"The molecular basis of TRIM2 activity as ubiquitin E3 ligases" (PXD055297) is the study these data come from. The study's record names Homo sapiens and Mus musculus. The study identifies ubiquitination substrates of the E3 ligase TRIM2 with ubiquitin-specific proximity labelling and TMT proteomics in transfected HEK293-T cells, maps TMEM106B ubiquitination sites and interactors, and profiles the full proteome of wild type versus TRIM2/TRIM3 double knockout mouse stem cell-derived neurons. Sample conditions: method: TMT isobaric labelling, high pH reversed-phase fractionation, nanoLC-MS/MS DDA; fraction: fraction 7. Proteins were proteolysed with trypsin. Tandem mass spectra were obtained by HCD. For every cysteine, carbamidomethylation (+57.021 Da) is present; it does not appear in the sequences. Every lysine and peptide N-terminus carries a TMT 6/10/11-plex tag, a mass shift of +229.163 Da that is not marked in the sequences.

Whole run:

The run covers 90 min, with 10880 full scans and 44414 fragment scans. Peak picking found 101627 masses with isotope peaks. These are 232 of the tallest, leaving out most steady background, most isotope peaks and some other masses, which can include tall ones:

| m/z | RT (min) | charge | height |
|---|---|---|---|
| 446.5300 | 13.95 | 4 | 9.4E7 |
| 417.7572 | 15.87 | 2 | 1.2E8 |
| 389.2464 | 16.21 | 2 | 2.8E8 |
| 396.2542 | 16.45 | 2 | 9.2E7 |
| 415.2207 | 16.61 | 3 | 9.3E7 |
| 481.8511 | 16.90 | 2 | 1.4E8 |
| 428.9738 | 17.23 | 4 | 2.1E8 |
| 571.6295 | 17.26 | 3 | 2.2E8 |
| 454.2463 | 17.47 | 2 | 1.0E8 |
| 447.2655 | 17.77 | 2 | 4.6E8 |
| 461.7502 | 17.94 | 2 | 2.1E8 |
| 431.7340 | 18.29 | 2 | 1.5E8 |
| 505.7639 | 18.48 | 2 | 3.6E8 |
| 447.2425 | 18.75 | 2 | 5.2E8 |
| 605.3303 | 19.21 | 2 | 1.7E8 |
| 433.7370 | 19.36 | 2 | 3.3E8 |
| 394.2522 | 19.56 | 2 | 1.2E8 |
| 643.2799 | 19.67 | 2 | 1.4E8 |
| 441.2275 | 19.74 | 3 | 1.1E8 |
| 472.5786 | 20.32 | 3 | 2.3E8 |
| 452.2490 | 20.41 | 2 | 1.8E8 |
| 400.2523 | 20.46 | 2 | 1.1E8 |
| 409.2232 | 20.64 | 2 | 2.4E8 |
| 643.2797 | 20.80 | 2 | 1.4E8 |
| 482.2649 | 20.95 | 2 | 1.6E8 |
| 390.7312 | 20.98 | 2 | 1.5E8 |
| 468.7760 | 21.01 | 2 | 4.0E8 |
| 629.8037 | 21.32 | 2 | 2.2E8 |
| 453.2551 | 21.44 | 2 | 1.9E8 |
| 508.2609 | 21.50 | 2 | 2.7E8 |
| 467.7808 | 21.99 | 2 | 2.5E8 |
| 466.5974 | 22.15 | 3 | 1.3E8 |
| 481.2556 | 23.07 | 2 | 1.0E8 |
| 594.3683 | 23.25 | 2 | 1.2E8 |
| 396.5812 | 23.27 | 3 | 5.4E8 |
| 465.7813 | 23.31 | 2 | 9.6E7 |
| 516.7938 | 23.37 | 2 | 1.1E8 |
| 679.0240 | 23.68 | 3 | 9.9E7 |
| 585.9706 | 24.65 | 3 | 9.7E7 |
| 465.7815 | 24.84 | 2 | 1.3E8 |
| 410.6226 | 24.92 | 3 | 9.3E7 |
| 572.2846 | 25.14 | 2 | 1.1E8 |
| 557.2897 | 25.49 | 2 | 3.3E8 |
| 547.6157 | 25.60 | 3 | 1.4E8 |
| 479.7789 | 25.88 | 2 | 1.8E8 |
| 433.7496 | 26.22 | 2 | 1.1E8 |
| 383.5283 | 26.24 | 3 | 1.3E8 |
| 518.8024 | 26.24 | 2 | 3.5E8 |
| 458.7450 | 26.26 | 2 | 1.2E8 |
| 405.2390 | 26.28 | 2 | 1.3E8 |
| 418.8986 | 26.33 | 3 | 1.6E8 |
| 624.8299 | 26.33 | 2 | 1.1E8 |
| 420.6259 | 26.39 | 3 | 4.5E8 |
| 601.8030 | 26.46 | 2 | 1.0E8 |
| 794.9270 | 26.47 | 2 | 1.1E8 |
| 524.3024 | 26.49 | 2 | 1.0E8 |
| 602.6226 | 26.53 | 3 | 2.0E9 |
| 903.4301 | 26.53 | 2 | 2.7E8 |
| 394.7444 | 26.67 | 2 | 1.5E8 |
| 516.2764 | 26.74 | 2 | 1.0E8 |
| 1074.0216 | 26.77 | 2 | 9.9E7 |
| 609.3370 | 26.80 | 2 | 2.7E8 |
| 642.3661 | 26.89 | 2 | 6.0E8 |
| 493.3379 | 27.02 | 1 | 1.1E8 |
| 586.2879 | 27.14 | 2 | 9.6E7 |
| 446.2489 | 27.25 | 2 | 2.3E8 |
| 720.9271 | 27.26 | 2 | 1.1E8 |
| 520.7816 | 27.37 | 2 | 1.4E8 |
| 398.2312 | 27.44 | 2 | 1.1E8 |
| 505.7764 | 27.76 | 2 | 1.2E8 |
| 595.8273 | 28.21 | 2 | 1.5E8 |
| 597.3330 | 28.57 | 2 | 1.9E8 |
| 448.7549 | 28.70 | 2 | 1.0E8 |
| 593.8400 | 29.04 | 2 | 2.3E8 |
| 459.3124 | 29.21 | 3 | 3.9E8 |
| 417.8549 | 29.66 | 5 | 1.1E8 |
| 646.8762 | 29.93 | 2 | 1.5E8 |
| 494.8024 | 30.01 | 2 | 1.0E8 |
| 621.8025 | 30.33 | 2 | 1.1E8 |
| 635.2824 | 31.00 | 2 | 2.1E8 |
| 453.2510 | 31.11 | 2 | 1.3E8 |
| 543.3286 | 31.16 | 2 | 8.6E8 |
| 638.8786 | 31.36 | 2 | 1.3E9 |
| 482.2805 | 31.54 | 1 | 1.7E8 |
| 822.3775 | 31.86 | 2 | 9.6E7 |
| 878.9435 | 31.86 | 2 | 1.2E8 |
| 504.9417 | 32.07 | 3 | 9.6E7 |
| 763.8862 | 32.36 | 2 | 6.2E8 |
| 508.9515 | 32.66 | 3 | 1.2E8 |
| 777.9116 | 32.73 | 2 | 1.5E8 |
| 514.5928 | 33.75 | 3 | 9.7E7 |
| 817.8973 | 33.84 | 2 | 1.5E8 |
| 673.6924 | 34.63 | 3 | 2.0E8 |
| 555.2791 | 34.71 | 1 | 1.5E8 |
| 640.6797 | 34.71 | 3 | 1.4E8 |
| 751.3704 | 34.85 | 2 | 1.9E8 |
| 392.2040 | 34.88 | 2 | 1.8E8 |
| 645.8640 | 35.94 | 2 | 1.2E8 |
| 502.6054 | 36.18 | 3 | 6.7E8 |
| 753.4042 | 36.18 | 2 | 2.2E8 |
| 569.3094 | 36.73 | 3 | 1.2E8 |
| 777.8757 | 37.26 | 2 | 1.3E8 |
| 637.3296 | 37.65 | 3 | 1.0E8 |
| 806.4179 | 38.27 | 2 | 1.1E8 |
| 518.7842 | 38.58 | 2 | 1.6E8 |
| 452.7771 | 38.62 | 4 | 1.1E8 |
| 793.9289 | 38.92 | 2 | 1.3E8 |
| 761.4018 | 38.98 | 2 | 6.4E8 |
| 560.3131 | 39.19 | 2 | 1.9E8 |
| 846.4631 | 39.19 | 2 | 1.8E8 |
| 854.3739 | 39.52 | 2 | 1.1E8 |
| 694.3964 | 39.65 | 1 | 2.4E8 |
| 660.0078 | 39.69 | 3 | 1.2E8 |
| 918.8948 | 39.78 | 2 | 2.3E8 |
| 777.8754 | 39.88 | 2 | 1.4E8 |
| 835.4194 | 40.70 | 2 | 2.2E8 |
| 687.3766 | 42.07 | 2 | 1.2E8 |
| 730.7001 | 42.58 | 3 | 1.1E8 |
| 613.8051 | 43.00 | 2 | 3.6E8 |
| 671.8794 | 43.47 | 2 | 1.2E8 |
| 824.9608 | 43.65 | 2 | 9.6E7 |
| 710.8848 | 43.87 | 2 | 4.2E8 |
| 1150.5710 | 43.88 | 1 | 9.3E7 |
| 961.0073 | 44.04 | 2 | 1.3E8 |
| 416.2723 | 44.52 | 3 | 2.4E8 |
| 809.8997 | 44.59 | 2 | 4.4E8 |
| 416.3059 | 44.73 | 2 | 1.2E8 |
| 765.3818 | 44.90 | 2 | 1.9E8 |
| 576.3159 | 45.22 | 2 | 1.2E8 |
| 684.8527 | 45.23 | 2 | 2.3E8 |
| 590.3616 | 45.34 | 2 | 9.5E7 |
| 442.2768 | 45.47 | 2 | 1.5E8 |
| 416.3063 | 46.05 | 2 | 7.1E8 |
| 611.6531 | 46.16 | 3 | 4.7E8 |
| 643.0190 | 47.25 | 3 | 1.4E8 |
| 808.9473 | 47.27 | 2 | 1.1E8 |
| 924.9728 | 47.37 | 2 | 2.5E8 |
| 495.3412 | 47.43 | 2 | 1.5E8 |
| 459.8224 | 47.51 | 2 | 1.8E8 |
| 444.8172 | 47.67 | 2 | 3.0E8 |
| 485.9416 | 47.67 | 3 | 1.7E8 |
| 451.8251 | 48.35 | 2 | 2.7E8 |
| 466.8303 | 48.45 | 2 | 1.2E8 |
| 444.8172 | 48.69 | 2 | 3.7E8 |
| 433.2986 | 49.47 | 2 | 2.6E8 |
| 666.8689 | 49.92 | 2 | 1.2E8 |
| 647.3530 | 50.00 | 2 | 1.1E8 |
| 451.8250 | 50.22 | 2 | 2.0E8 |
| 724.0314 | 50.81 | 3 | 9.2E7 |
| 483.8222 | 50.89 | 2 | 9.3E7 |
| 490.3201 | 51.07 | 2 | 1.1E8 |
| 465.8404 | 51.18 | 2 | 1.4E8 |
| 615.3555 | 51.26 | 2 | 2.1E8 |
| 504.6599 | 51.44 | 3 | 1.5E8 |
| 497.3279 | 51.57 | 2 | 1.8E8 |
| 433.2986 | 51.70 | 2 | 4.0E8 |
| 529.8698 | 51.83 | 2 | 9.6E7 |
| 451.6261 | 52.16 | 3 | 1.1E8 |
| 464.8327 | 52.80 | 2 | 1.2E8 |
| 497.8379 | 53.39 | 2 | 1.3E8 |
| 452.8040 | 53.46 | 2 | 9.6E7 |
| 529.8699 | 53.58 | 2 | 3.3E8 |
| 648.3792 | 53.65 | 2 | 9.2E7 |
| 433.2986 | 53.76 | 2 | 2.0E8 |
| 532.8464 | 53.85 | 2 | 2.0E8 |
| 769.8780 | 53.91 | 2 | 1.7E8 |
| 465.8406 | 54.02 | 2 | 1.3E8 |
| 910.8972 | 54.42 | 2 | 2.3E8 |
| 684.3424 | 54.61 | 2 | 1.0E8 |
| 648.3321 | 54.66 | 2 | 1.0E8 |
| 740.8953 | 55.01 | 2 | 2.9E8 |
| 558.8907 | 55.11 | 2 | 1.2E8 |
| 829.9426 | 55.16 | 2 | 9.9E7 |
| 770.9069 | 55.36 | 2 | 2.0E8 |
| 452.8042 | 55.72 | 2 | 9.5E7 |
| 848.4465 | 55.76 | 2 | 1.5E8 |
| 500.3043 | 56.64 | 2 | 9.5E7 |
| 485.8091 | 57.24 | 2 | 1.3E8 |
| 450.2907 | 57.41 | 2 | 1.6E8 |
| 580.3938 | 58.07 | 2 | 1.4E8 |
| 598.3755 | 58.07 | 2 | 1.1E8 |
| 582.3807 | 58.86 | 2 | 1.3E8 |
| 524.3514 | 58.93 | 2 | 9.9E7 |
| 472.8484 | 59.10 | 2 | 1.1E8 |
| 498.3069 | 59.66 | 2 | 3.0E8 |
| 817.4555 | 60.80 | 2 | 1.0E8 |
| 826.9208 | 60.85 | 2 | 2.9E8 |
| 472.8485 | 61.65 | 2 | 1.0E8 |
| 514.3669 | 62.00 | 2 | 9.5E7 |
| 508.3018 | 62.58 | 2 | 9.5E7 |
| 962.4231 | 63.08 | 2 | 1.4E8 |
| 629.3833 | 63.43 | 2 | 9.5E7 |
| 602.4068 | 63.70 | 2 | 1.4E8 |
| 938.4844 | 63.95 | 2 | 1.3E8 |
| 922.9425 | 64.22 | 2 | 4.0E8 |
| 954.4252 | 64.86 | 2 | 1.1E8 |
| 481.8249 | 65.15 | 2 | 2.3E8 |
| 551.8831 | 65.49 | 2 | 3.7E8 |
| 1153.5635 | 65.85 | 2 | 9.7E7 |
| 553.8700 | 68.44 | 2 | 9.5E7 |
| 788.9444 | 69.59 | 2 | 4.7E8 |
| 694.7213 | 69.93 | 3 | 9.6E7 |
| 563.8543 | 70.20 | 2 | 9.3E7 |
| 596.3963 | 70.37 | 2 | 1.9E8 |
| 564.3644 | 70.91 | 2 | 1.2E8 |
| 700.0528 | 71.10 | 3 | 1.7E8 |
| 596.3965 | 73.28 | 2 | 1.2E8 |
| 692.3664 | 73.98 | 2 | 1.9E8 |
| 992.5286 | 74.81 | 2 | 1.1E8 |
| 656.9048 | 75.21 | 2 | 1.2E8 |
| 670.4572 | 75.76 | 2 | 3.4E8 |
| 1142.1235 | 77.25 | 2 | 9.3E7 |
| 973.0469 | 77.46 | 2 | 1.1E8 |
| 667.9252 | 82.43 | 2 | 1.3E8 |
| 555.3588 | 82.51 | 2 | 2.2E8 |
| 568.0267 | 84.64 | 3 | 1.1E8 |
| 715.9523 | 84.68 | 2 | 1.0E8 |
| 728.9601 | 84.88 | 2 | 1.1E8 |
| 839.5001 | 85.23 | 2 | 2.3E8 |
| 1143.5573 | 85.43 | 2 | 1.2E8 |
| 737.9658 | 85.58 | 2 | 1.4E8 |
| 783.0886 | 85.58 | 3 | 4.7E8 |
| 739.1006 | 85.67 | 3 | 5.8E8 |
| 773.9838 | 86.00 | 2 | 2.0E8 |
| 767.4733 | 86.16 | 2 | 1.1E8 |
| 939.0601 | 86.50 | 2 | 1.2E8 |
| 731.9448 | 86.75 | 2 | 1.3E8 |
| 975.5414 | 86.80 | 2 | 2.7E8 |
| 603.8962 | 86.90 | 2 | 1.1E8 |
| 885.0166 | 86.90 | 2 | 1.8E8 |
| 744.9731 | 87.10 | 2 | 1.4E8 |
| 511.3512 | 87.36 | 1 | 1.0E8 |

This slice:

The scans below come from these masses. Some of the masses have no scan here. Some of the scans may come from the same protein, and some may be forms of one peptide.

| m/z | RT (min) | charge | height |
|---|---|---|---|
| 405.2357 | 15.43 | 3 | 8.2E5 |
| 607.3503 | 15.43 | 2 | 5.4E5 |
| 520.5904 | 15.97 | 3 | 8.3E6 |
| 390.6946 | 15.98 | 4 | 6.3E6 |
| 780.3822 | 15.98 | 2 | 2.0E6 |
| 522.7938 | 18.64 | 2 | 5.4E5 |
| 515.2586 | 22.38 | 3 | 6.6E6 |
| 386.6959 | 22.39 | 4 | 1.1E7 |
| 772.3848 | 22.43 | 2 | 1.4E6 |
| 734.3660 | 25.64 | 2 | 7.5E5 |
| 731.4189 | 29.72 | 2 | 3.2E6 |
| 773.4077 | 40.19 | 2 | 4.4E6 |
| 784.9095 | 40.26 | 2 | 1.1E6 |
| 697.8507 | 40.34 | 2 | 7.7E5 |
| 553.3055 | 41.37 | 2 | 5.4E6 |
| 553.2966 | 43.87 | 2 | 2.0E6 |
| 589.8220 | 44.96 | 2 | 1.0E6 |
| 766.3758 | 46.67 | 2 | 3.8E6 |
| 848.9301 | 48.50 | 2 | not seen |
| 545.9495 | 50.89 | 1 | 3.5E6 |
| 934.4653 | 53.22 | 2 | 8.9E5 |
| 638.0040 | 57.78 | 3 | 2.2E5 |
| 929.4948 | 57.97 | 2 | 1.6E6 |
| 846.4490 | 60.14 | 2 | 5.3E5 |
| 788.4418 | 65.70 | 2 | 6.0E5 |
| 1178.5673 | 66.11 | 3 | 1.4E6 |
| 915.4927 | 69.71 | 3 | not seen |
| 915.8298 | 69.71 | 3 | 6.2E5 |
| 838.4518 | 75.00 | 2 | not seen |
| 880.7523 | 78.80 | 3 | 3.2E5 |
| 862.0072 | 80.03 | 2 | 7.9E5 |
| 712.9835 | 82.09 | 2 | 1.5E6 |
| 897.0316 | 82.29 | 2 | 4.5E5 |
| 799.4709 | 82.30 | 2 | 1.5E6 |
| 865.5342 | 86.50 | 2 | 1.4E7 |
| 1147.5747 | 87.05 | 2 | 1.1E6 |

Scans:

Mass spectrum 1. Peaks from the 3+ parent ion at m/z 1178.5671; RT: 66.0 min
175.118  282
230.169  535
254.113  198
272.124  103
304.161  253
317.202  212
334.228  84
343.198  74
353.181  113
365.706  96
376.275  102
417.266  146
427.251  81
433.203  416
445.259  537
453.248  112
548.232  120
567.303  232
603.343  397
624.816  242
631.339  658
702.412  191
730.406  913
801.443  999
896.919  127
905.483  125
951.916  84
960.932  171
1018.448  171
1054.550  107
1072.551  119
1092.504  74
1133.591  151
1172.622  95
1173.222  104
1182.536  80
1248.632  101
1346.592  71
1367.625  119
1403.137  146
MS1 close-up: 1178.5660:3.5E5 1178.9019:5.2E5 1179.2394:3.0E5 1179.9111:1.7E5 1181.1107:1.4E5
Rank 1: SQWVAPSSVVLDDEGQNEDDVEKDEER
Chance of being right: 0.99
Close rivals: n/a
Labelled peaks:
ion	m/z
y1	175.118
cleaved tag	230.169
int PSS-H2O	254.113
int PSS	272.124
y2	304.161
b1	317.202
a2	417.266
b2-H2O	427.251
y3	433.203
b2	445.259
y5++	453.248
y4	548.232
y7++	567.303
a3	603.343
y8++	624.816
b3	631.339
a4	702.412
b4	730.406
b5	801.443
y5	905.483
y14++	960.932
y15++	1018.448
b8-H2O	1054.550
b8	1072.551
y7	1133.591
y8	1248.632

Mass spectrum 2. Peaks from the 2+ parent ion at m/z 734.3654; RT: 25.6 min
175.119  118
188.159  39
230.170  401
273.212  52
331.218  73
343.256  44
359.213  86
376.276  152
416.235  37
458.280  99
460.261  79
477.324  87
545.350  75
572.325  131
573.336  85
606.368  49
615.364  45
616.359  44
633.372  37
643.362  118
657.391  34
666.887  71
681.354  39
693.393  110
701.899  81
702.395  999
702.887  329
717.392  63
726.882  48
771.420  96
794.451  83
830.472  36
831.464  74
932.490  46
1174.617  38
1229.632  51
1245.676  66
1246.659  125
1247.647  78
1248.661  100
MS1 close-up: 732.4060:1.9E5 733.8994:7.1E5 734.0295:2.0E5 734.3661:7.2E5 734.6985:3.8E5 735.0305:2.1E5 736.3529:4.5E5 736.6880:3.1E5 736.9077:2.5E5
Rank 1: SEGLTQSM[Oxidation]VDR
Chance of being right: 0.65
Close rivals: EEEDEETK picked at isotope +1, probability 0.10
Labelled peaks (first sequence):
ion	m/z
y1	175.119
cleaved tag	230.170
b4	616.359
b5	717.392
b7	932.490

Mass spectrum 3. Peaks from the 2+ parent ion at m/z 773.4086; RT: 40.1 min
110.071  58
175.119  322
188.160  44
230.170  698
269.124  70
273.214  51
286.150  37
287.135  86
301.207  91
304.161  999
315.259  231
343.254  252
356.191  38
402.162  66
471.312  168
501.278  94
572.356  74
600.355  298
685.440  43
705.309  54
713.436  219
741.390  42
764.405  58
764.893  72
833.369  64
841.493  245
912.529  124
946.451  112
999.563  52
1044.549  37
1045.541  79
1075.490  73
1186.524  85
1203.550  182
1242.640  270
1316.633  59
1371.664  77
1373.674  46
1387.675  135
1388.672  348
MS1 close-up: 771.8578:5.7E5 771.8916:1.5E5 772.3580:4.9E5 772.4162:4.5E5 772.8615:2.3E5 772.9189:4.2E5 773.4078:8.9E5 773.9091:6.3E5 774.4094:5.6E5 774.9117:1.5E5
Rank 1: IQELQASQDER
Chance of being right: 0.99
Close rivals: n/a
Labelled peaks:
ion	m/z
y1	175.119
cleaved tag	230.170
y2-H2O	286.150
y2-NH3	287.135
y2	304.161
a1	315.259
b1	343.254
y3-NH3	402.162
b2	471.312
a3	572.356
b3	600.355
a4	685.440
y6	705.309
b4	713.436
precursor-H2O++	764.405
precursor-NH3++	764.893
y7	833.369
b5	841.493
b6	912.529
y8	946.451
b7	999.563
y9	1075.490
y10-NH3	1186.524
y10	1203.550
b9	1242.640
b10	1371.664

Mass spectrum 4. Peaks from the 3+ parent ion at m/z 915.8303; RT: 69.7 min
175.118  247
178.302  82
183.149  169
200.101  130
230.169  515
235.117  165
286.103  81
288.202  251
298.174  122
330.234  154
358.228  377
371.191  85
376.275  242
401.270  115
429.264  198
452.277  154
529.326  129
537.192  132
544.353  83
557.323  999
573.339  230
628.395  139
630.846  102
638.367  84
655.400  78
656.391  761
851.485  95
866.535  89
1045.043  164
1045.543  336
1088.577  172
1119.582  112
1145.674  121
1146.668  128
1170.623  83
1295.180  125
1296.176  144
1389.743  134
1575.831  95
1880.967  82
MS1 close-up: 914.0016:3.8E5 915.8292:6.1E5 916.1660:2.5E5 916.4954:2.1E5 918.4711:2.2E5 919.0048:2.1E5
Rank 1: QAQVPISSESVEDIEKEELR picked at isotope +1
Chance of being right: 0.99
Close rivals: n/a
Labelled peaks:
ion	m/z
y1	175.118
int AQ	200.101
cleaved tag	230.169
y2	288.202
int PIS	298.174
a1	330.234
b1	358.228
a2	401.270
b2	429.264
y5++	452.277
a3	529.326
b3	557.323
y7++	573.339
a4	628.395
y8++	630.846
b4	656.391
b6	866.535
y16++	1045.043
y16++ isotope	1045.543
y7	1145.674
y7 isotope	1146.668
y9	1389.743
y11	1575.831

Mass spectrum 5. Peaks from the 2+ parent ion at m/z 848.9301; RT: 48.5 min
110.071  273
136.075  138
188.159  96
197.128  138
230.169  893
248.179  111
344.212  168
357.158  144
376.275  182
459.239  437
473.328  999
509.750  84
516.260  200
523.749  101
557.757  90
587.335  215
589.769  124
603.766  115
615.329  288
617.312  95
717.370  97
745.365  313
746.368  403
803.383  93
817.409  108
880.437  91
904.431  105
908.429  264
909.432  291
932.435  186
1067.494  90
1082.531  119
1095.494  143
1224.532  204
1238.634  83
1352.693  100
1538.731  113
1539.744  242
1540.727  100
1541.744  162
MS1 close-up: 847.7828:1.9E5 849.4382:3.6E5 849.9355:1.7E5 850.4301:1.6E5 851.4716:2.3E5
Rank 1: NDGVMGEYEPK
Chance of being right: 0.99
Close rivals: n/a
Labelled peaks:
ion	m/z
immonium Y	136.075
cleaved tag	230.169
b1	344.212
y1	376.275
b2	459.239
y2	473.328
b3	516.260
a4	587.335
b4	615.329
b5	746.368
b6	803.383
a7	904.431
b7	932.435
a8	1067.494
y7	1082.531
b8	1095.494
b9	1224.532
y9	1238.634

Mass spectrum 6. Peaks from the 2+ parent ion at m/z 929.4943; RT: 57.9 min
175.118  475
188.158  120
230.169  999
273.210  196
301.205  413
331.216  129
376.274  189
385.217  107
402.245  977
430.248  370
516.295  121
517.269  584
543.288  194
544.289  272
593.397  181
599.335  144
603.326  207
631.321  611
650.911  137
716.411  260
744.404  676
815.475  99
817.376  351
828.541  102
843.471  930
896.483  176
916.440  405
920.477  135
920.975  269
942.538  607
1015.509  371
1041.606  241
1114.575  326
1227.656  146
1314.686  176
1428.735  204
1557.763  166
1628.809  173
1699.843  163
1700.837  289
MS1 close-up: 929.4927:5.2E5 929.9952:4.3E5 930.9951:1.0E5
Rank 1: AENSLVVVGGADDNLR
Chance of being right: 0.99
Close rivals: n/a
Labelled peaks:
ion	m/z
y1	175.118
cleaved tag	230.169
a1	273.210
b1	301.205
y3-NH3	385.217
y3	402.245
b2	430.248
a3	516.295
y4	517.269
b3	544.289
a4	603.326
b4	631.321
a5	716.411
b5	744.404
a6	815.475
y8	817.376
b6	843.471
y9	916.440
precursor-H2O++	920.477
precursor-NH3++	920.975
b7	942.538
y10	1015.509
b8	1041.606
y11	1114.575
y12	1227.656
y13	1314.686
y14	1428.735
y15	1557.763

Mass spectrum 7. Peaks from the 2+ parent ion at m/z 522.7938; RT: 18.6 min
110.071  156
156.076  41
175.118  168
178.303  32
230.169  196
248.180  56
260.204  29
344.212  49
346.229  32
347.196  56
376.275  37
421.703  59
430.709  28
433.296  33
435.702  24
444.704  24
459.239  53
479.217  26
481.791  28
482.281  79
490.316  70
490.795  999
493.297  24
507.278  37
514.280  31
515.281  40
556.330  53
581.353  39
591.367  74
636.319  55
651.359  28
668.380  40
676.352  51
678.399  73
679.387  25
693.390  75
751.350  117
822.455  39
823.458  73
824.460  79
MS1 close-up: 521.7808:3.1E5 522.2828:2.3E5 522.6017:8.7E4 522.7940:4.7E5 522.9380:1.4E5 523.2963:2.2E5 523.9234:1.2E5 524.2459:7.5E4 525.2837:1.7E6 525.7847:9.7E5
Rank 1: M[Oxidation]SVGHLR
Chance of being right: 0.80
Close rivals: n/a
Labelled peaks:
ion	m/z
immonium H	110.071
y1	175.118
cleaved tag	230.169
y4	482.281
precursor-CH4SO++	490.795
precursor-NH3++	514.280
b4-CH4SO	556.330
y5	581.353
y6-NH3	651.359
y6	668.380
b5-CH4SO	693.390

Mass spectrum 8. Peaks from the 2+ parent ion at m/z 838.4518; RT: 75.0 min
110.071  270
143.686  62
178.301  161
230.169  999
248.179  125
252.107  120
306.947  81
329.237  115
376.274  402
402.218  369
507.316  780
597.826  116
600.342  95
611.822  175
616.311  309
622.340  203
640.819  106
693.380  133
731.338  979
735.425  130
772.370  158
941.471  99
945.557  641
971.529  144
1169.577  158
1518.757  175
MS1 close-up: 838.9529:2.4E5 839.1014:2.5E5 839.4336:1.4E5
Rank 1: GDVDDPLLDMK
Chance of being right: 0.99
Close rivals: n/a
Labelled peaks:
ion	m/z
cleaved tag	230.169
y1	376.274
b2	402.218
y2	507.316
b4	616.311
y3	622.340
b5	731.338
y4	735.425
b7	941.471
y6	945.557
b9	1169.577

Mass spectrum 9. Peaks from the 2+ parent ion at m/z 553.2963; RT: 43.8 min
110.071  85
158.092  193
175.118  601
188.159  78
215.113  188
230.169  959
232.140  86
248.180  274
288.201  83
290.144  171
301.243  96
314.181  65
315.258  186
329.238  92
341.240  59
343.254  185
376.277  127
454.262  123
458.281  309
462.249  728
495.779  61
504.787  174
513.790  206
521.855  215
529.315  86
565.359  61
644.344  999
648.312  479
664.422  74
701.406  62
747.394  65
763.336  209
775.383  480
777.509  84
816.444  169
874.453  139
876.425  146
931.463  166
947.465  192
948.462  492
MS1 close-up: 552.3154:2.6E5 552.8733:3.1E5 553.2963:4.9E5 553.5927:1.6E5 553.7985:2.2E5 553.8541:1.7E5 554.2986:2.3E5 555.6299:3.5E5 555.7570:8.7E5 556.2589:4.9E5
Rank 1: IDADMVGR
Chance of being right: 0.99
Close rivals: n/a
Labelled peaks:
ion	m/z
y1-NH3	158.092
y1	175.118
y2-NH3	215.113
cleaved tag	230.169
y2	232.140
y3-NH3	314.181
a1	315.258
b1	343.254
b2	458.281
y4	462.249
b3	529.315
b4	644.344
y6	648.312
a5	747.394
y7	763.336
b5	775.383
b6	874.453

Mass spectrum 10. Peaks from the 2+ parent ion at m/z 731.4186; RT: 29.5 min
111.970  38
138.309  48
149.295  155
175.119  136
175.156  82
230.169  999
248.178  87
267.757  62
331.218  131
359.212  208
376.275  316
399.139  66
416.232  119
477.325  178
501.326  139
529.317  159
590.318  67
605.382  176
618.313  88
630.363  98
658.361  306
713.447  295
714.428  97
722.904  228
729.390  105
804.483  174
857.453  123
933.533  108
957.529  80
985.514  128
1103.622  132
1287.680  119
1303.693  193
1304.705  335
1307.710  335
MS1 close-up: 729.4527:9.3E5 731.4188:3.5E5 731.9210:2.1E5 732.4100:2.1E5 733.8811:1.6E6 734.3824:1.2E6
Rank 1: EGLEAQQTK
Chance of being right: 0.99
Close rivals: n/a
Labelled peaks:
ion	m/z
cleaved tag	230.169
a1	331.218
b1	359.212
y1	376.275
b2	416.232
y2	477.325
a3	501.326
b3	529.317
y3	605.382
a4	630.363
b4	658.361
precursor-NH3++	722.904
b5	729.390
y5	804.483
b6	857.453
b7	985.514
y8	1103.622

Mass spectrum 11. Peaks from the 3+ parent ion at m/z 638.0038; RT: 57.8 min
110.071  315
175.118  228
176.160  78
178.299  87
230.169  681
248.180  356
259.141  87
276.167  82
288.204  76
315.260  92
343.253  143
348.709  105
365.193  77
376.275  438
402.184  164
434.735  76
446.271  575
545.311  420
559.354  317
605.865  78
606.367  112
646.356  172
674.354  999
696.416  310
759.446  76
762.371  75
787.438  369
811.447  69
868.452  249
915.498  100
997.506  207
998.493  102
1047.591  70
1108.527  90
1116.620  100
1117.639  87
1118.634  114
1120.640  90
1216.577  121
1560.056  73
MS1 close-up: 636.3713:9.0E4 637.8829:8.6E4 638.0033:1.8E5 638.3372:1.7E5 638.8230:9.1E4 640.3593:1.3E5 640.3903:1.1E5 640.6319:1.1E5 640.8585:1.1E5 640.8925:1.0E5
Rank 1: SLDELQEGDHIGLTR
Chance of being right: 0.98
Close rivals: n/a
Labelled peaks:
ion	m/z
immonium H	110.071
y1	175.118
cleaved tag	230.169
y2-NH3	259.141
y2	276.167
y6++	348.709
y8++	434.735
y4	446.271
b3	545.311
y5	559.354
a4	646.356
b4	674.354
y6	696.416
a5	759.446
b12++	762.371
b5	787.438
y7	811.447
y8	868.452
b6	915.498
y9	997.506
y10-NH3	1108.527
b9	1216.577

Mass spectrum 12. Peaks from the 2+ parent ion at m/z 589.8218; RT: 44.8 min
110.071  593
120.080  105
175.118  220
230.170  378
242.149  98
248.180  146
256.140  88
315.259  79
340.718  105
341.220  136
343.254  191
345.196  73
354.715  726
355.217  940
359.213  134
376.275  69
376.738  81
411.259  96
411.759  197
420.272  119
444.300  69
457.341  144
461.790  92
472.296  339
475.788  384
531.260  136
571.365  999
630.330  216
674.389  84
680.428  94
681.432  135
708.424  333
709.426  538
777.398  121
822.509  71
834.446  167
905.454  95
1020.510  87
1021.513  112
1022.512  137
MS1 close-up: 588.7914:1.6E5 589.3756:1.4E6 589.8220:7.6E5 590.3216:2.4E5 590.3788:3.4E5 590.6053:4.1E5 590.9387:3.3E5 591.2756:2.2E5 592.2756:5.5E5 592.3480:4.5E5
Rank 1: DGEVFQVR
Chance of being right: 0.90
Close rivals: n/a
Labelled peaks:
ion	m/z
immonium F	120.080
y1	175.118
cleaved tag	230.170
b1	345.196
b3	531.260
b4	630.330
b5	777.398
y7	834.446
b6	905.454

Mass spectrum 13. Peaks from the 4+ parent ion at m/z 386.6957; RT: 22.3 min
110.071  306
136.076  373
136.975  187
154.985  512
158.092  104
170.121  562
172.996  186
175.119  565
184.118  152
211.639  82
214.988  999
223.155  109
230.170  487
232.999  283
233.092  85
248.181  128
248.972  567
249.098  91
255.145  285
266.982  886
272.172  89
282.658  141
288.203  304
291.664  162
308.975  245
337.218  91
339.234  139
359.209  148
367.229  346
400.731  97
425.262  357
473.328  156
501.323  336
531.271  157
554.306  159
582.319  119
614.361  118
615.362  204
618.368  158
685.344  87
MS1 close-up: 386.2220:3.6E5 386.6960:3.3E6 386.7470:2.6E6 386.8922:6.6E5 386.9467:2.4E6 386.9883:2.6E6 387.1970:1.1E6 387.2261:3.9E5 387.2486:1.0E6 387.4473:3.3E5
Rank 1: HTNYNMEHIR
Chance of being right: 0.99
Close rivals: n/a
Labelled peaks:
ion	m/z
immonium H	110.071
immonium Y	136.076
y1-NH3	158.092
y1	175.119
b1++	184.118
cleaved tag	230.170
b3-H2O++	282.658
y2	288.203
b3++	291.664
a1	339.234
b1	367.229
y3	425.262
y4	554.306
b3	582.319
y5	685.344

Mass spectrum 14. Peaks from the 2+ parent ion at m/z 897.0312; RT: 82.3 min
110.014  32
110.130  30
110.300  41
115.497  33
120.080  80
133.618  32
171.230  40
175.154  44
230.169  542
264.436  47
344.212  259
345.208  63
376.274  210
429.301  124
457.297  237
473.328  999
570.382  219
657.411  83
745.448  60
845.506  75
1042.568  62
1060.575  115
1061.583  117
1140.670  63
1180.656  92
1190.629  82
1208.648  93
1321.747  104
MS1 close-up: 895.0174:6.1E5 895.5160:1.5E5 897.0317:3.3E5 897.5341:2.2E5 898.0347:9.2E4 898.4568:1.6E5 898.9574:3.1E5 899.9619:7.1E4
Rank 1: NLLSSTQSFIPK
Chance of being right: 0.99
Close rivals: n/a
Labelled peaks:
ion	m/z
immonium F	120.080
cleaved tag	230.169
b1	344.212
y1	376.274
a2	429.301
b2	457.297
y2	473.328
b3	570.382
b4	657.411
b8-H2O	1042.568
b8	1060.575
b8 isotope	1061.583
b9-NH3	1190.629

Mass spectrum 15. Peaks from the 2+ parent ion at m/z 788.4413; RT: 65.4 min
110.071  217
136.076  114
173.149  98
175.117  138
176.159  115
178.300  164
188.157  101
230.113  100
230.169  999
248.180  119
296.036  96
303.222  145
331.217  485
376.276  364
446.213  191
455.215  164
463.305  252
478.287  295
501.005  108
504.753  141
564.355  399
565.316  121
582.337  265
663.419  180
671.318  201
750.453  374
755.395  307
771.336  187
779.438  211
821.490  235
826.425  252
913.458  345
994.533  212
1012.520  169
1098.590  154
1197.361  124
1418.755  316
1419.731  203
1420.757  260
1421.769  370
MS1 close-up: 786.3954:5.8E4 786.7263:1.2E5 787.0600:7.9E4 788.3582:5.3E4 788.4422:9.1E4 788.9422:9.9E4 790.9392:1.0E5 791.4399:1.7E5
Rank 1: TFSW[Trp->Kynurenin]ASVTSK
Chance of being right: 0.90
Close rivals: n/a
Labelled peaks:
ion	m/z
cleaved tag	230.169
a1	303.222
b1	331.217
y1	376.276
y2	463.305
b2	478.287
y3	564.355
b3	565.316
y4	663.419
y5	750.453
b4	755.395
precursor-H2O++	779.438
y6	821.490
b5	826.425
b6	913.458
b7	1012.520
y8	1098.590

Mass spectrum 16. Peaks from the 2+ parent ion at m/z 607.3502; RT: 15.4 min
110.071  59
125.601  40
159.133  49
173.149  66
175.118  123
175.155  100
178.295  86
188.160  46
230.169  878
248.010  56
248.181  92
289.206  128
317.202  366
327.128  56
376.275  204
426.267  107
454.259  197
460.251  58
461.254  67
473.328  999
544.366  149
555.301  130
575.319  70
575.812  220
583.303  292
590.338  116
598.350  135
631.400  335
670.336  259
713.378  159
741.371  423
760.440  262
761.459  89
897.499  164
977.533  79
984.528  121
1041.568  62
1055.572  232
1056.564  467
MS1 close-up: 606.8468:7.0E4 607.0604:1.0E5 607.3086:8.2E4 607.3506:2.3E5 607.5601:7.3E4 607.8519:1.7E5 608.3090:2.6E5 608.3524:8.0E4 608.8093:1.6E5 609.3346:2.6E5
Rank 1: SHESAPK
Chance of being right: 0.99
Close rivals: n/a
Labelled peaks:
ion	m/z
immonium H	110.071
cleaved tag	230.169
a1	289.206
b1	317.202
y1	376.275
a2	426.267
b2	454.259
y2	473.328
y3	544.366
b3	583.303
precursor-H2O++	598.350
y4	631.400
b4	670.336
a5	713.378
b5	741.371
y5	760.440
y6	897.499

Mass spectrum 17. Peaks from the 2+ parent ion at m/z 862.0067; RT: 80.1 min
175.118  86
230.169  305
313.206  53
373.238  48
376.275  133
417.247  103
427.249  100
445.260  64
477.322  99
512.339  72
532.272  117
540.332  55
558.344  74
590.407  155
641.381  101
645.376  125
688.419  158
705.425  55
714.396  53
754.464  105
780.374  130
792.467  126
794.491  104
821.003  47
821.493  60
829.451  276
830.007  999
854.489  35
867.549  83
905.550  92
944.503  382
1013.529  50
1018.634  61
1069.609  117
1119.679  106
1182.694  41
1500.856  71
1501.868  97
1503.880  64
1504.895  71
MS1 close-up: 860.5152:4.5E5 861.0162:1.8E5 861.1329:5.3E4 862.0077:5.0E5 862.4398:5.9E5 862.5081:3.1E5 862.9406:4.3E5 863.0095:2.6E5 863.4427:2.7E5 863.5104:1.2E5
Rank 1: M[Oxidation]NITLLSDITK
Chance of being right: 0.99
Close rivals: n/a
Labelled peaks:
ion	m/z
cleaved tag	230.169
y1	376.275
b2-CH4SO	427.249
y2	477.322
b3-CH4SO	540.332
y3	590.407
b4-CH4SO	641.381
b5-CH4SO	754.464
y5	792.467
precursor-CH4SO++	830.007
b6-CH4SO	867.549
y6	905.550
y7	1018.634
b8-CH4SO	1069.609
y8	1119.679
b9-CH4SO	1182.694

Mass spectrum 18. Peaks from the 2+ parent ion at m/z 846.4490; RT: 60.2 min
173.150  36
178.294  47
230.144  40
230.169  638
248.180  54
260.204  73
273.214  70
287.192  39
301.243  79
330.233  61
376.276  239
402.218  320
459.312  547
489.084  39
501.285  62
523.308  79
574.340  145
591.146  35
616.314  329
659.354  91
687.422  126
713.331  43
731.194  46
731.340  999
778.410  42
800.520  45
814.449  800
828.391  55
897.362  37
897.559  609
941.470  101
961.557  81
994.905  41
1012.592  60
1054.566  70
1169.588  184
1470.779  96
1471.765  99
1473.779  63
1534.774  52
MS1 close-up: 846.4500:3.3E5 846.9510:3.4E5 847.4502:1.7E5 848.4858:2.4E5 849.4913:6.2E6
Compared with scan 8, the neutral mass is about 15.99 Da heavier. The peaks in common include scan 8's b2, b4, b5, b7, b9 and y1. Moved by the same mass: scan 8's y2 to 523.308, y6 to 961.557.
Rank 1: GDVDDPLLDM[Oxidation]K
Chance of being right: 0.99
Close rivals: n/a
Labelled peaks:
ion	m/z
cleaved tag	230.169
b1	287.192
y1	376.276
b2	402.218
y2-CH4SO	459.312
b3	501.285
y2	523.308
y3-CH4SO	574.340
b4	616.314
y4-CH4SO	687.422
b5-H2O	713.331
b5	731.340
precursor-CH4SO++	814.449
b6	828.391
y6-CH4SO	897.559
b7	941.470
y6	961.557
y7-CH4SO	1012.592
b8	1054.566
b9	1169.588

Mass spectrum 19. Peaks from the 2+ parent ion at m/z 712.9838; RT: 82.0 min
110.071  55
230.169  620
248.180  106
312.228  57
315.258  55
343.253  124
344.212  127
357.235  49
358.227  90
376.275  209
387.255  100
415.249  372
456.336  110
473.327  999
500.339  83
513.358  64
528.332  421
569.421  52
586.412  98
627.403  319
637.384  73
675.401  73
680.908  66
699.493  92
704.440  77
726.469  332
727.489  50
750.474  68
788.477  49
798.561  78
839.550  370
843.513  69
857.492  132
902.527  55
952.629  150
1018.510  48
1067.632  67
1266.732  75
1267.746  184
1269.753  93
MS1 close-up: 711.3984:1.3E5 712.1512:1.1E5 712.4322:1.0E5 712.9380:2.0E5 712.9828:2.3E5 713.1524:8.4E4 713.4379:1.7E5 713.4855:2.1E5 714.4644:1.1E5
Rank 1: NAIVVLIPK
Chance of being right: 0.99
Close rivals: n/a
Labelled peaks:
ion	m/z
cleaved tag	230.169
int IVV	312.228
b1	344.212
y1	376.275
a2	387.255
b2	415.249
y2	473.327
a3	500.339
b3	528.332
y3	586.412
b4	627.403
y4	699.493
b5	726.469
y5	798.561
b6	839.550
b7	952.629

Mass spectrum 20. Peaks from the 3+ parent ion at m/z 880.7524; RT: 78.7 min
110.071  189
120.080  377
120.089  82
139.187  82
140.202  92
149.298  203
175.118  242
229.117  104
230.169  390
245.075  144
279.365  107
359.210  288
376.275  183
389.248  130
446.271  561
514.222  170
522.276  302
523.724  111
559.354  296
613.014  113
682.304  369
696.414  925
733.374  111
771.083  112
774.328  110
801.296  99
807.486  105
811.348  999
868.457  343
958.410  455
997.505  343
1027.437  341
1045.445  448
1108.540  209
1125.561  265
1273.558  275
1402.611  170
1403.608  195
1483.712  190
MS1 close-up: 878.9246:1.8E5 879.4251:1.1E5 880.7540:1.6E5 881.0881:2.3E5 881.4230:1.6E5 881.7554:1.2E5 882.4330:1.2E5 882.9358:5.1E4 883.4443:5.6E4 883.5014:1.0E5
Against scan 11, this peptide measures about 728.25 Da heavier. Recurring here: that scan's y1, y4, y5, y6, y8 and y9. Shifted by that mass: scan 11's b3 to 1273.558 (b8 here), b4 to 1402.611 (b9 here).
Rank 1: EYCEFSLDELQEGDHIGLTR
Chance of being right: 0.99
Close rivals: n/a
Labelled peaks:
ion	m/z
immonium H	110.071
immonium F	120.080
y1	175.118
int LD	229.117
cleaved tag	230.169
int DE	245.075
b1	359.210
y3	389.248
y4	446.271
b2	522.276
y5	559.354
b3	682.304
y6	696.414
b4	811.348
y8	868.457
b5	958.410
y9	997.505
b6-H2O	1027.437
b6	1045.445
y10-NH3	1108.540
y10	1125.561
b8	1273.558
b9	1402.611
b9 isotope	1403.608

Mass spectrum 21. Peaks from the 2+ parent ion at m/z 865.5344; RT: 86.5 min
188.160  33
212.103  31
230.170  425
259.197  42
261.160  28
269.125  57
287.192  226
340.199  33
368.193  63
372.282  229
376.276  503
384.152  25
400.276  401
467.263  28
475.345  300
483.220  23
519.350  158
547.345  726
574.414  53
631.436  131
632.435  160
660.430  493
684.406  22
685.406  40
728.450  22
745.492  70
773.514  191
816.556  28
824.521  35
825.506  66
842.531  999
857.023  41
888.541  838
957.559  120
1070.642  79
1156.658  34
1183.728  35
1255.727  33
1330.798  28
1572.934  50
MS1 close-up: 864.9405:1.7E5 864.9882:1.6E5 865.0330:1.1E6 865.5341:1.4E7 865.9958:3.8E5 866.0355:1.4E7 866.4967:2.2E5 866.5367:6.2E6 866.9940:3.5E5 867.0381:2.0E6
Rank 1: GLFIIDPNGVVK
Chance of being right: 0.99
Close rivals: n/a
Labelled peaks:
ion	m/z
int PN	212.103
cleaved tag	230.170
a1	259.197
int LF	261.160
int PNG	269.125
b1	287.192
int PNGV	368.193
a2	372.282
y1	376.276
int DPNG	384.152
b2	400.276
int PNGVV	467.263
y2	475.345
a3	519.350
b3	547.345
y3	574.414
y4	631.436
a4	632.435
b4	660.430
y5-NH3	728.450
b5	773.514
y6-NH3	825.506
y6	842.531
precursor-NH3++	857.023
b6	888.541
y7	957.559
y8	1070.642
b9	1156.658
y9	1183.728
b10	1255.727
y10	1330.798

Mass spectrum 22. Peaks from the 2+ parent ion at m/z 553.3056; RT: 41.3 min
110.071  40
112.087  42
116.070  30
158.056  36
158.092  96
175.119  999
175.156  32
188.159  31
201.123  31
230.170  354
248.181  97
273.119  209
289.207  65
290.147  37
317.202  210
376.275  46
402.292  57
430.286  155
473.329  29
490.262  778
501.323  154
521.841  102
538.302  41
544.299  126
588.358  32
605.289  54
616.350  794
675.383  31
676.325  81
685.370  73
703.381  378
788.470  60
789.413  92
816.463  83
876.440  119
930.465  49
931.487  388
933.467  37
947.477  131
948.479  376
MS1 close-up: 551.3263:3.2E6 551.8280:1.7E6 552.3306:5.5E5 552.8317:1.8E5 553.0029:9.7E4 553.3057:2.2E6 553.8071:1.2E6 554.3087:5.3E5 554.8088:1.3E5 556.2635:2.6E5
Rank 1: SLADSLDR
Chance of being right: 0.99
Close rivals: n/a
Labelled peaks:
ion	m/z
immonium R-NH3	112.087
y1-NH3	158.092
y1	175.119
int SL	201.123
cleaved tag	230.170
y2-NH3	273.119
a1	289.207
y2	290.147
b1	317.202
a2	402.292
b2	430.286
a3	473.329
y4	490.262
b3	501.323
precursor-H2O++	544.299
a4	588.358
y5	605.289
b4	616.350
a5	675.383
y6	676.325
b5-H2O	685.370
b5	703.381
a6	788.470
y7	789.413
b6	816.463
b7	931.487

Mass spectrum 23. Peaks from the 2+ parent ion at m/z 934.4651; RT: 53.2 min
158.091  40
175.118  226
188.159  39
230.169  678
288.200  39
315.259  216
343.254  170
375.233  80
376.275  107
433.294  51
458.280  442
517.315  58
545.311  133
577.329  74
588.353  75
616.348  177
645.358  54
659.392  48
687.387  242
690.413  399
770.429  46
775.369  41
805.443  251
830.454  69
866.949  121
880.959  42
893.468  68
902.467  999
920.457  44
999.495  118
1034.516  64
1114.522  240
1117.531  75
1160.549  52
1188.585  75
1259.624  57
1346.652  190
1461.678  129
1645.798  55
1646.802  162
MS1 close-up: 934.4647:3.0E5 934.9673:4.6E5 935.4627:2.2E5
Rank 1: IDSAAM[Oxidation]NDDITTSLR
Chance of being right: 0.99
Close rivals: n/a
Labelled peaks:
ion	m/z
y1-NH3	158.091
y1	175.118
cleaved tag	230.169
y2	288.200
a1	315.259
b1	343.254
y3	375.233
b2	458.280
a3	517.315
b3	545.311
y5	577.329
a4	588.353
b4	616.348
a5	659.392
b5	687.387
y6	690.413
y7	805.443
precursor-CH4SO++	902.467
y8	920.457
b8-CH4SO	999.495
y9	1034.516
b9-CH4SO	1114.522
y11-CH4SO	1188.585
y12-CH4SO	1259.624
y13-CH4SO	1346.652
y14-CH4SO	1461.678

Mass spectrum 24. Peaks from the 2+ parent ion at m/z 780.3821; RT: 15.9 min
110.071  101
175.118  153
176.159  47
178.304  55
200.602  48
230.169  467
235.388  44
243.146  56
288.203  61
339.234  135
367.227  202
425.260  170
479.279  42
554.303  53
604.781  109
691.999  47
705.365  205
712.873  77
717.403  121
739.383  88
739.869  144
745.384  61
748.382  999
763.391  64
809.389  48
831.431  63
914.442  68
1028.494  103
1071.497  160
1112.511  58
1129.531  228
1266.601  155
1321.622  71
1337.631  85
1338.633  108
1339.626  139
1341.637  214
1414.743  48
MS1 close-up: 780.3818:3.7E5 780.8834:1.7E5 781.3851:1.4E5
Compared with scan 13, the neutral mass is about 16.00 Da heavier. The peaks in common include that scan's b1, y1, y2, y3 and y4.
Rank 1: HTNYNM[Oxidation]EHIR
Chance of being right: 0.99
Close rivals: n/a
Labelled peaks:
ion	m/z
immonium H	110.071
y1	175.118
cleaved tag	230.169
y2	288.203
a1	339.234
b1	367.227
y3	425.260
y4	554.303
b4	745.384
precursor-CH4SO++	748.382
y7-CH4SO	914.442
y8-CH4SO	1028.494
b7-CH4SO	1071.497
y9-CH4SO	1129.531

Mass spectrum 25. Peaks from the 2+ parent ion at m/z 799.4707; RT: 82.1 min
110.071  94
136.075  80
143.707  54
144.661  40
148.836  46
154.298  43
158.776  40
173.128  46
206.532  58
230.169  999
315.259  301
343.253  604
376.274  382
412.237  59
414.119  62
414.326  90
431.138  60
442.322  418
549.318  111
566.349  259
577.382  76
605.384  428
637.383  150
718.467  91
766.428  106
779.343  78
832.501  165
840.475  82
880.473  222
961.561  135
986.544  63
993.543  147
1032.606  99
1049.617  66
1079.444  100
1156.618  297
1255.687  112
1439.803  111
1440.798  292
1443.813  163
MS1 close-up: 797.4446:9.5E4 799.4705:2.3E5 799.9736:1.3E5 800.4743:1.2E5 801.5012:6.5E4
Rank 1: LVYLNEAW[Trp->Kynurenin]K
Chance of being right: 0.90
Close rivals: n/a
Labelled peaks:
ion	m/z
immonium Y	136.075
cleaved tag	230.169
a1	315.259
b1	343.253
y1	376.274
a2	414.326
b2	442.322
y2-NH3	549.318
y2	566.349
b3	605.384
y3	637.383
b4	718.467
y4	766.428
y5	880.473
b6	961.561
y7	1156.618
y8	1255.687

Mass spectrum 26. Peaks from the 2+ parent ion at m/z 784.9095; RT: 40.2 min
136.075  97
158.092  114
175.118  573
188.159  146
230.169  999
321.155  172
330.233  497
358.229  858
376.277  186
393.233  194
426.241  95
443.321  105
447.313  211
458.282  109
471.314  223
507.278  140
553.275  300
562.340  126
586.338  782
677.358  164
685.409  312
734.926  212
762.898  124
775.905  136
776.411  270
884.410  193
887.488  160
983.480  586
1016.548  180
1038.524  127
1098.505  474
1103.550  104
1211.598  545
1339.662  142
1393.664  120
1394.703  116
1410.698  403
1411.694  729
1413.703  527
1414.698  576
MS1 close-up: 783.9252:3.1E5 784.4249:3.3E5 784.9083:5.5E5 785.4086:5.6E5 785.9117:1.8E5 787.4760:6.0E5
Rank 1: QIDVTTESQYR
Chance of being right: 0.99
Close rivals: n/a
Labelled peaks:
ion	m/z
immonium Y	136.075
y1-NH3	158.092
y1	175.118
cleaved tag	230.169
y2-NH3	321.155
a1	330.233
b1	358.229
a2	443.321
b2	471.314
y4	553.275
b3	586.338
b4	685.409
precursor-H2O++	775.905
y7	884.410
y8	983.480
b7	1016.548
y9	1098.505
y10	1211.598
b10	1394.703

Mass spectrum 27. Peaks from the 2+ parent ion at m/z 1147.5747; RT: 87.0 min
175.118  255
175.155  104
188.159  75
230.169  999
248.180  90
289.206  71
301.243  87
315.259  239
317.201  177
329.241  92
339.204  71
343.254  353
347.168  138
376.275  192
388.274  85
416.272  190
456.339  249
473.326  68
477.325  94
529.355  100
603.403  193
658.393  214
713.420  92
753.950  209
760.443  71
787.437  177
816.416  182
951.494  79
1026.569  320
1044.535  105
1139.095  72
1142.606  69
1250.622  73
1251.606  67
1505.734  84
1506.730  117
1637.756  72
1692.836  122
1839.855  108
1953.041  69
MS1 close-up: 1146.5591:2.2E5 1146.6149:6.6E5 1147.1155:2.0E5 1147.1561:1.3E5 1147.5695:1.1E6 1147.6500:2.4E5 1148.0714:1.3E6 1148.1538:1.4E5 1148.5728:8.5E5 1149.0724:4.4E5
Rank 1: SVLEEYGQDLDQLVEGDR
Chance of being right: 0.99
Close rivals: n/a
Labelled peaks:
ion	m/z
y1	175.118
cleaved tag	230.169
a1	289.206
b1	317.201
y3	347.168
a2	388.274
b2	416.272
b3	529.355
b4	658.393
b5	787.437
y7	816.416
y9	1044.535
b9	1250.622

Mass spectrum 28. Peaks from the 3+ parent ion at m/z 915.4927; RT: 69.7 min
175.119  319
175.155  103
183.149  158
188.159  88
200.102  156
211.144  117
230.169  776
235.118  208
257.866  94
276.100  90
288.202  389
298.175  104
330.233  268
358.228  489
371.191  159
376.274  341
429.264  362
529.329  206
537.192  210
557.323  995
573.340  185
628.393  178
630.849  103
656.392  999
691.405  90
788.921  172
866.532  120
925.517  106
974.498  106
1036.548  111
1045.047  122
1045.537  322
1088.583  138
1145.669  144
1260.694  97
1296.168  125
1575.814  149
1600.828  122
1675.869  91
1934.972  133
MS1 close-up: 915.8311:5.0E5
Rank 1: QAQVPISSESVEDIEKEELR
Chance of being right: 0.99
Close rivals: n/a
Labelled peaks:
ion	m/z
y1	175.119
int PI-CO	183.149
int AQ	200.102
int PI	211.144
cleaved tag	230.169
y2	288.202
int PIS	298.175
a1	330.233
b1	358.228
b2	429.264
a3	529.329
b3	557.323
y7++	573.340
a4	628.393
y8++	630.849
b4	656.392
b6	866.532
y16++	1045.047
y7	1145.669
y8	1260.694

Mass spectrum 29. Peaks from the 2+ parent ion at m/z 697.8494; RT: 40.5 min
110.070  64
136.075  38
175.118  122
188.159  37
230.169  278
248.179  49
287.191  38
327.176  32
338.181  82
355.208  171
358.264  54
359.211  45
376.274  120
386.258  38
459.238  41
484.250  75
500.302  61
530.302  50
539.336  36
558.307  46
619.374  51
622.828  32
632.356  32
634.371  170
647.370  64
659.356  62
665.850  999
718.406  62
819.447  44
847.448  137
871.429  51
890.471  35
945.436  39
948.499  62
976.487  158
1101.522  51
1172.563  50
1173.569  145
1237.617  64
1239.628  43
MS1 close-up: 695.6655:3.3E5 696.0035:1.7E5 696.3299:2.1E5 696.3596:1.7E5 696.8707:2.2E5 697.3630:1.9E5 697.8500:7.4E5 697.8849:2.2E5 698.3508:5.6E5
Rank 1: GVNFAEEPM[Oxidation]R
Chance of being right: 0.99
Close rivals: n/a
Labelled peaks:
ion	m/z
y1	175.118
cleaved tag	230.169
b1	287.191
y3-CH4SO	355.208
a2	358.264
b2	386.258
y4-CH4SO	484.250
b3	500.302
a4	619.374
b4	647.370
precursor-CH4SO++	665.850
b5	718.406
a6	819.447
b6	847.448
y8-CH4SO	945.436
a7	948.499
b7	976.487

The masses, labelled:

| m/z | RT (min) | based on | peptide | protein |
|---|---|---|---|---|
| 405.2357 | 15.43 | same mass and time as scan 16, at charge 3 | SHESAPK | Pip4k2b |
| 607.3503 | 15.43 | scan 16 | SHESAPK | Pip4k2b |
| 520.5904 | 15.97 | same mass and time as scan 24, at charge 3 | HTNYNM[Oxidation]EHIR | Actn1 |
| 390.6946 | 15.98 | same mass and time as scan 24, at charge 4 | HTNYNM[Oxidation]EHIR | Actn1 |
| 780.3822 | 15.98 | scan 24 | HTNYNM[Oxidation]EHIR | Actn1 |
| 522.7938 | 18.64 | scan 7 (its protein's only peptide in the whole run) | M[Oxidation]SVGHLR (uncertain) | Jagn1, if the peptide is right (rests on one peptide) |
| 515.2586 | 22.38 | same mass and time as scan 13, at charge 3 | HTNYNMEHIR | Actn1 |
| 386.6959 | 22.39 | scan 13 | HTNYNMEHIR | Actn1 |
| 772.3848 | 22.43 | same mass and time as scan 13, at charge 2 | HTNYNMEHIR | Actn1 |
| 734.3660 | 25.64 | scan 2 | SEGLTQSM[Oxidation]VDR (uncertain) | Kansl3, if the peptide is right |
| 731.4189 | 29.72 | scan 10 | EGLEAQQTK | Ccdc51 |
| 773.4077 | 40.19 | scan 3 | IQELQASQDER | Mad1l1 |
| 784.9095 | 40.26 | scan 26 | QIDVTTESQYR | Mad1l1 |
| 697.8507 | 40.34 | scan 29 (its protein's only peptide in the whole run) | GVNFAEEPM[Oxidation]R | Prkar2b (rests on one peptide) |
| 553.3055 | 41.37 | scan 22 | SLADSLDR | Dis3 |
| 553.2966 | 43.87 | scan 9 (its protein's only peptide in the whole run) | IDADMVGR | Umps (rests on one peptide) |
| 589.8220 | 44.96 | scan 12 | DGEVFQVR | Neurl4 |
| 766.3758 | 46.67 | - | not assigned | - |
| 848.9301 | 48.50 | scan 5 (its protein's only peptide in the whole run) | NDGVMGEYEPK | Cntn4 (or a close relative) (rests on one peptide) |
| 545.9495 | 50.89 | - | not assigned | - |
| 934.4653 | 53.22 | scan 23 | IDSAAM[Oxidation]NDDITTSLR | Dis3 |
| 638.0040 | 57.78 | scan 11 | SLDELQEGDHIGLTR | Neurl4 |
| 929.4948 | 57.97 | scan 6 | AENSLVVVGGADDNLR | Kansl3 |
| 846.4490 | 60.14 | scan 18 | GDVDDPLLDM[Oxidation]K | Kansl3 |
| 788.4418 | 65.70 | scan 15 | TFSW[Trp->Kynurenin]ASVTSK | G3bp1 |
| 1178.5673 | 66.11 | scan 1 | SQWVAPSSVVLDDEGQNEDDVEKDEER | Dis3 |
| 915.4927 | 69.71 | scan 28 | QAQVPISSESVEDIEKEELR | a variant or close relative of Kansl3 |
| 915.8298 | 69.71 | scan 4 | QAQVPISSESVEDIEKEELR picked at isotope +1 | a variant or close relative of Kansl3 |
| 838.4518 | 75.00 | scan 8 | GDVDDPLLDMK | Kansl3 |
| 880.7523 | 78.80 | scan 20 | EYCEFSLDELQEGDHIGLTR | Neurl4 |
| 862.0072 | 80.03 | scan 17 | M[Oxidation]NITLLSDITK | Prdx3 |
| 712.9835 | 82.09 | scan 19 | NAIVVLIPK | Dis3 |
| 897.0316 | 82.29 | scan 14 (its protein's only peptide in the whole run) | NLLSSTQSFIPK | Rprd2 (rests on one peptide) |
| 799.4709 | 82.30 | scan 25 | LVYLNEAW[Trp->Kynurenin]K | Vkorc1l1 |
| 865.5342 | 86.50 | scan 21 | GLFIIDPNGVVK | Prdx3 |
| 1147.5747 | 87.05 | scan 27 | SVLEEYGQDLDQLVEGDR | Neurl4 |

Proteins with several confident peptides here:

- Scans 1, 19, 22 and 23: 4 peptides of Exosome complex exonuclease RRP44 (Dis3, Q9CSH3). These scans cover residues 300-326, 597-611, 720-727 and 858-866 of its 958 residues.
- Scans 3 and 26: 2 peptides of Mitotic spindle assembly checkpoint protein MAD1 (Mad1l1, Q9WTX8). These scans cover residues 208-218 and 639-649 of its 717 residues.
- Scans 4, 6, 8, 18 and 28: 3 peptides of KAT8 regulatory NSL complex subunit 3 (Kansl3, A2RSY1) or of its close relatives. Scan 2 may belong here too.
- Scans 11, 12, 20 and 27: 4 peptides of Neuralized-like protein 4 (Neurl4, Q5NCX5). These scans cover residues 143-160, 423-442 and 564-571 of its 1563 residues.
- Scans 17 and 21: 2 peptides of Thioredoxin-dependent peroxide reductase, mitochondrial (Prdx3, P20108). These scans cover residues 157-167 and 186-197 of its 257 residues.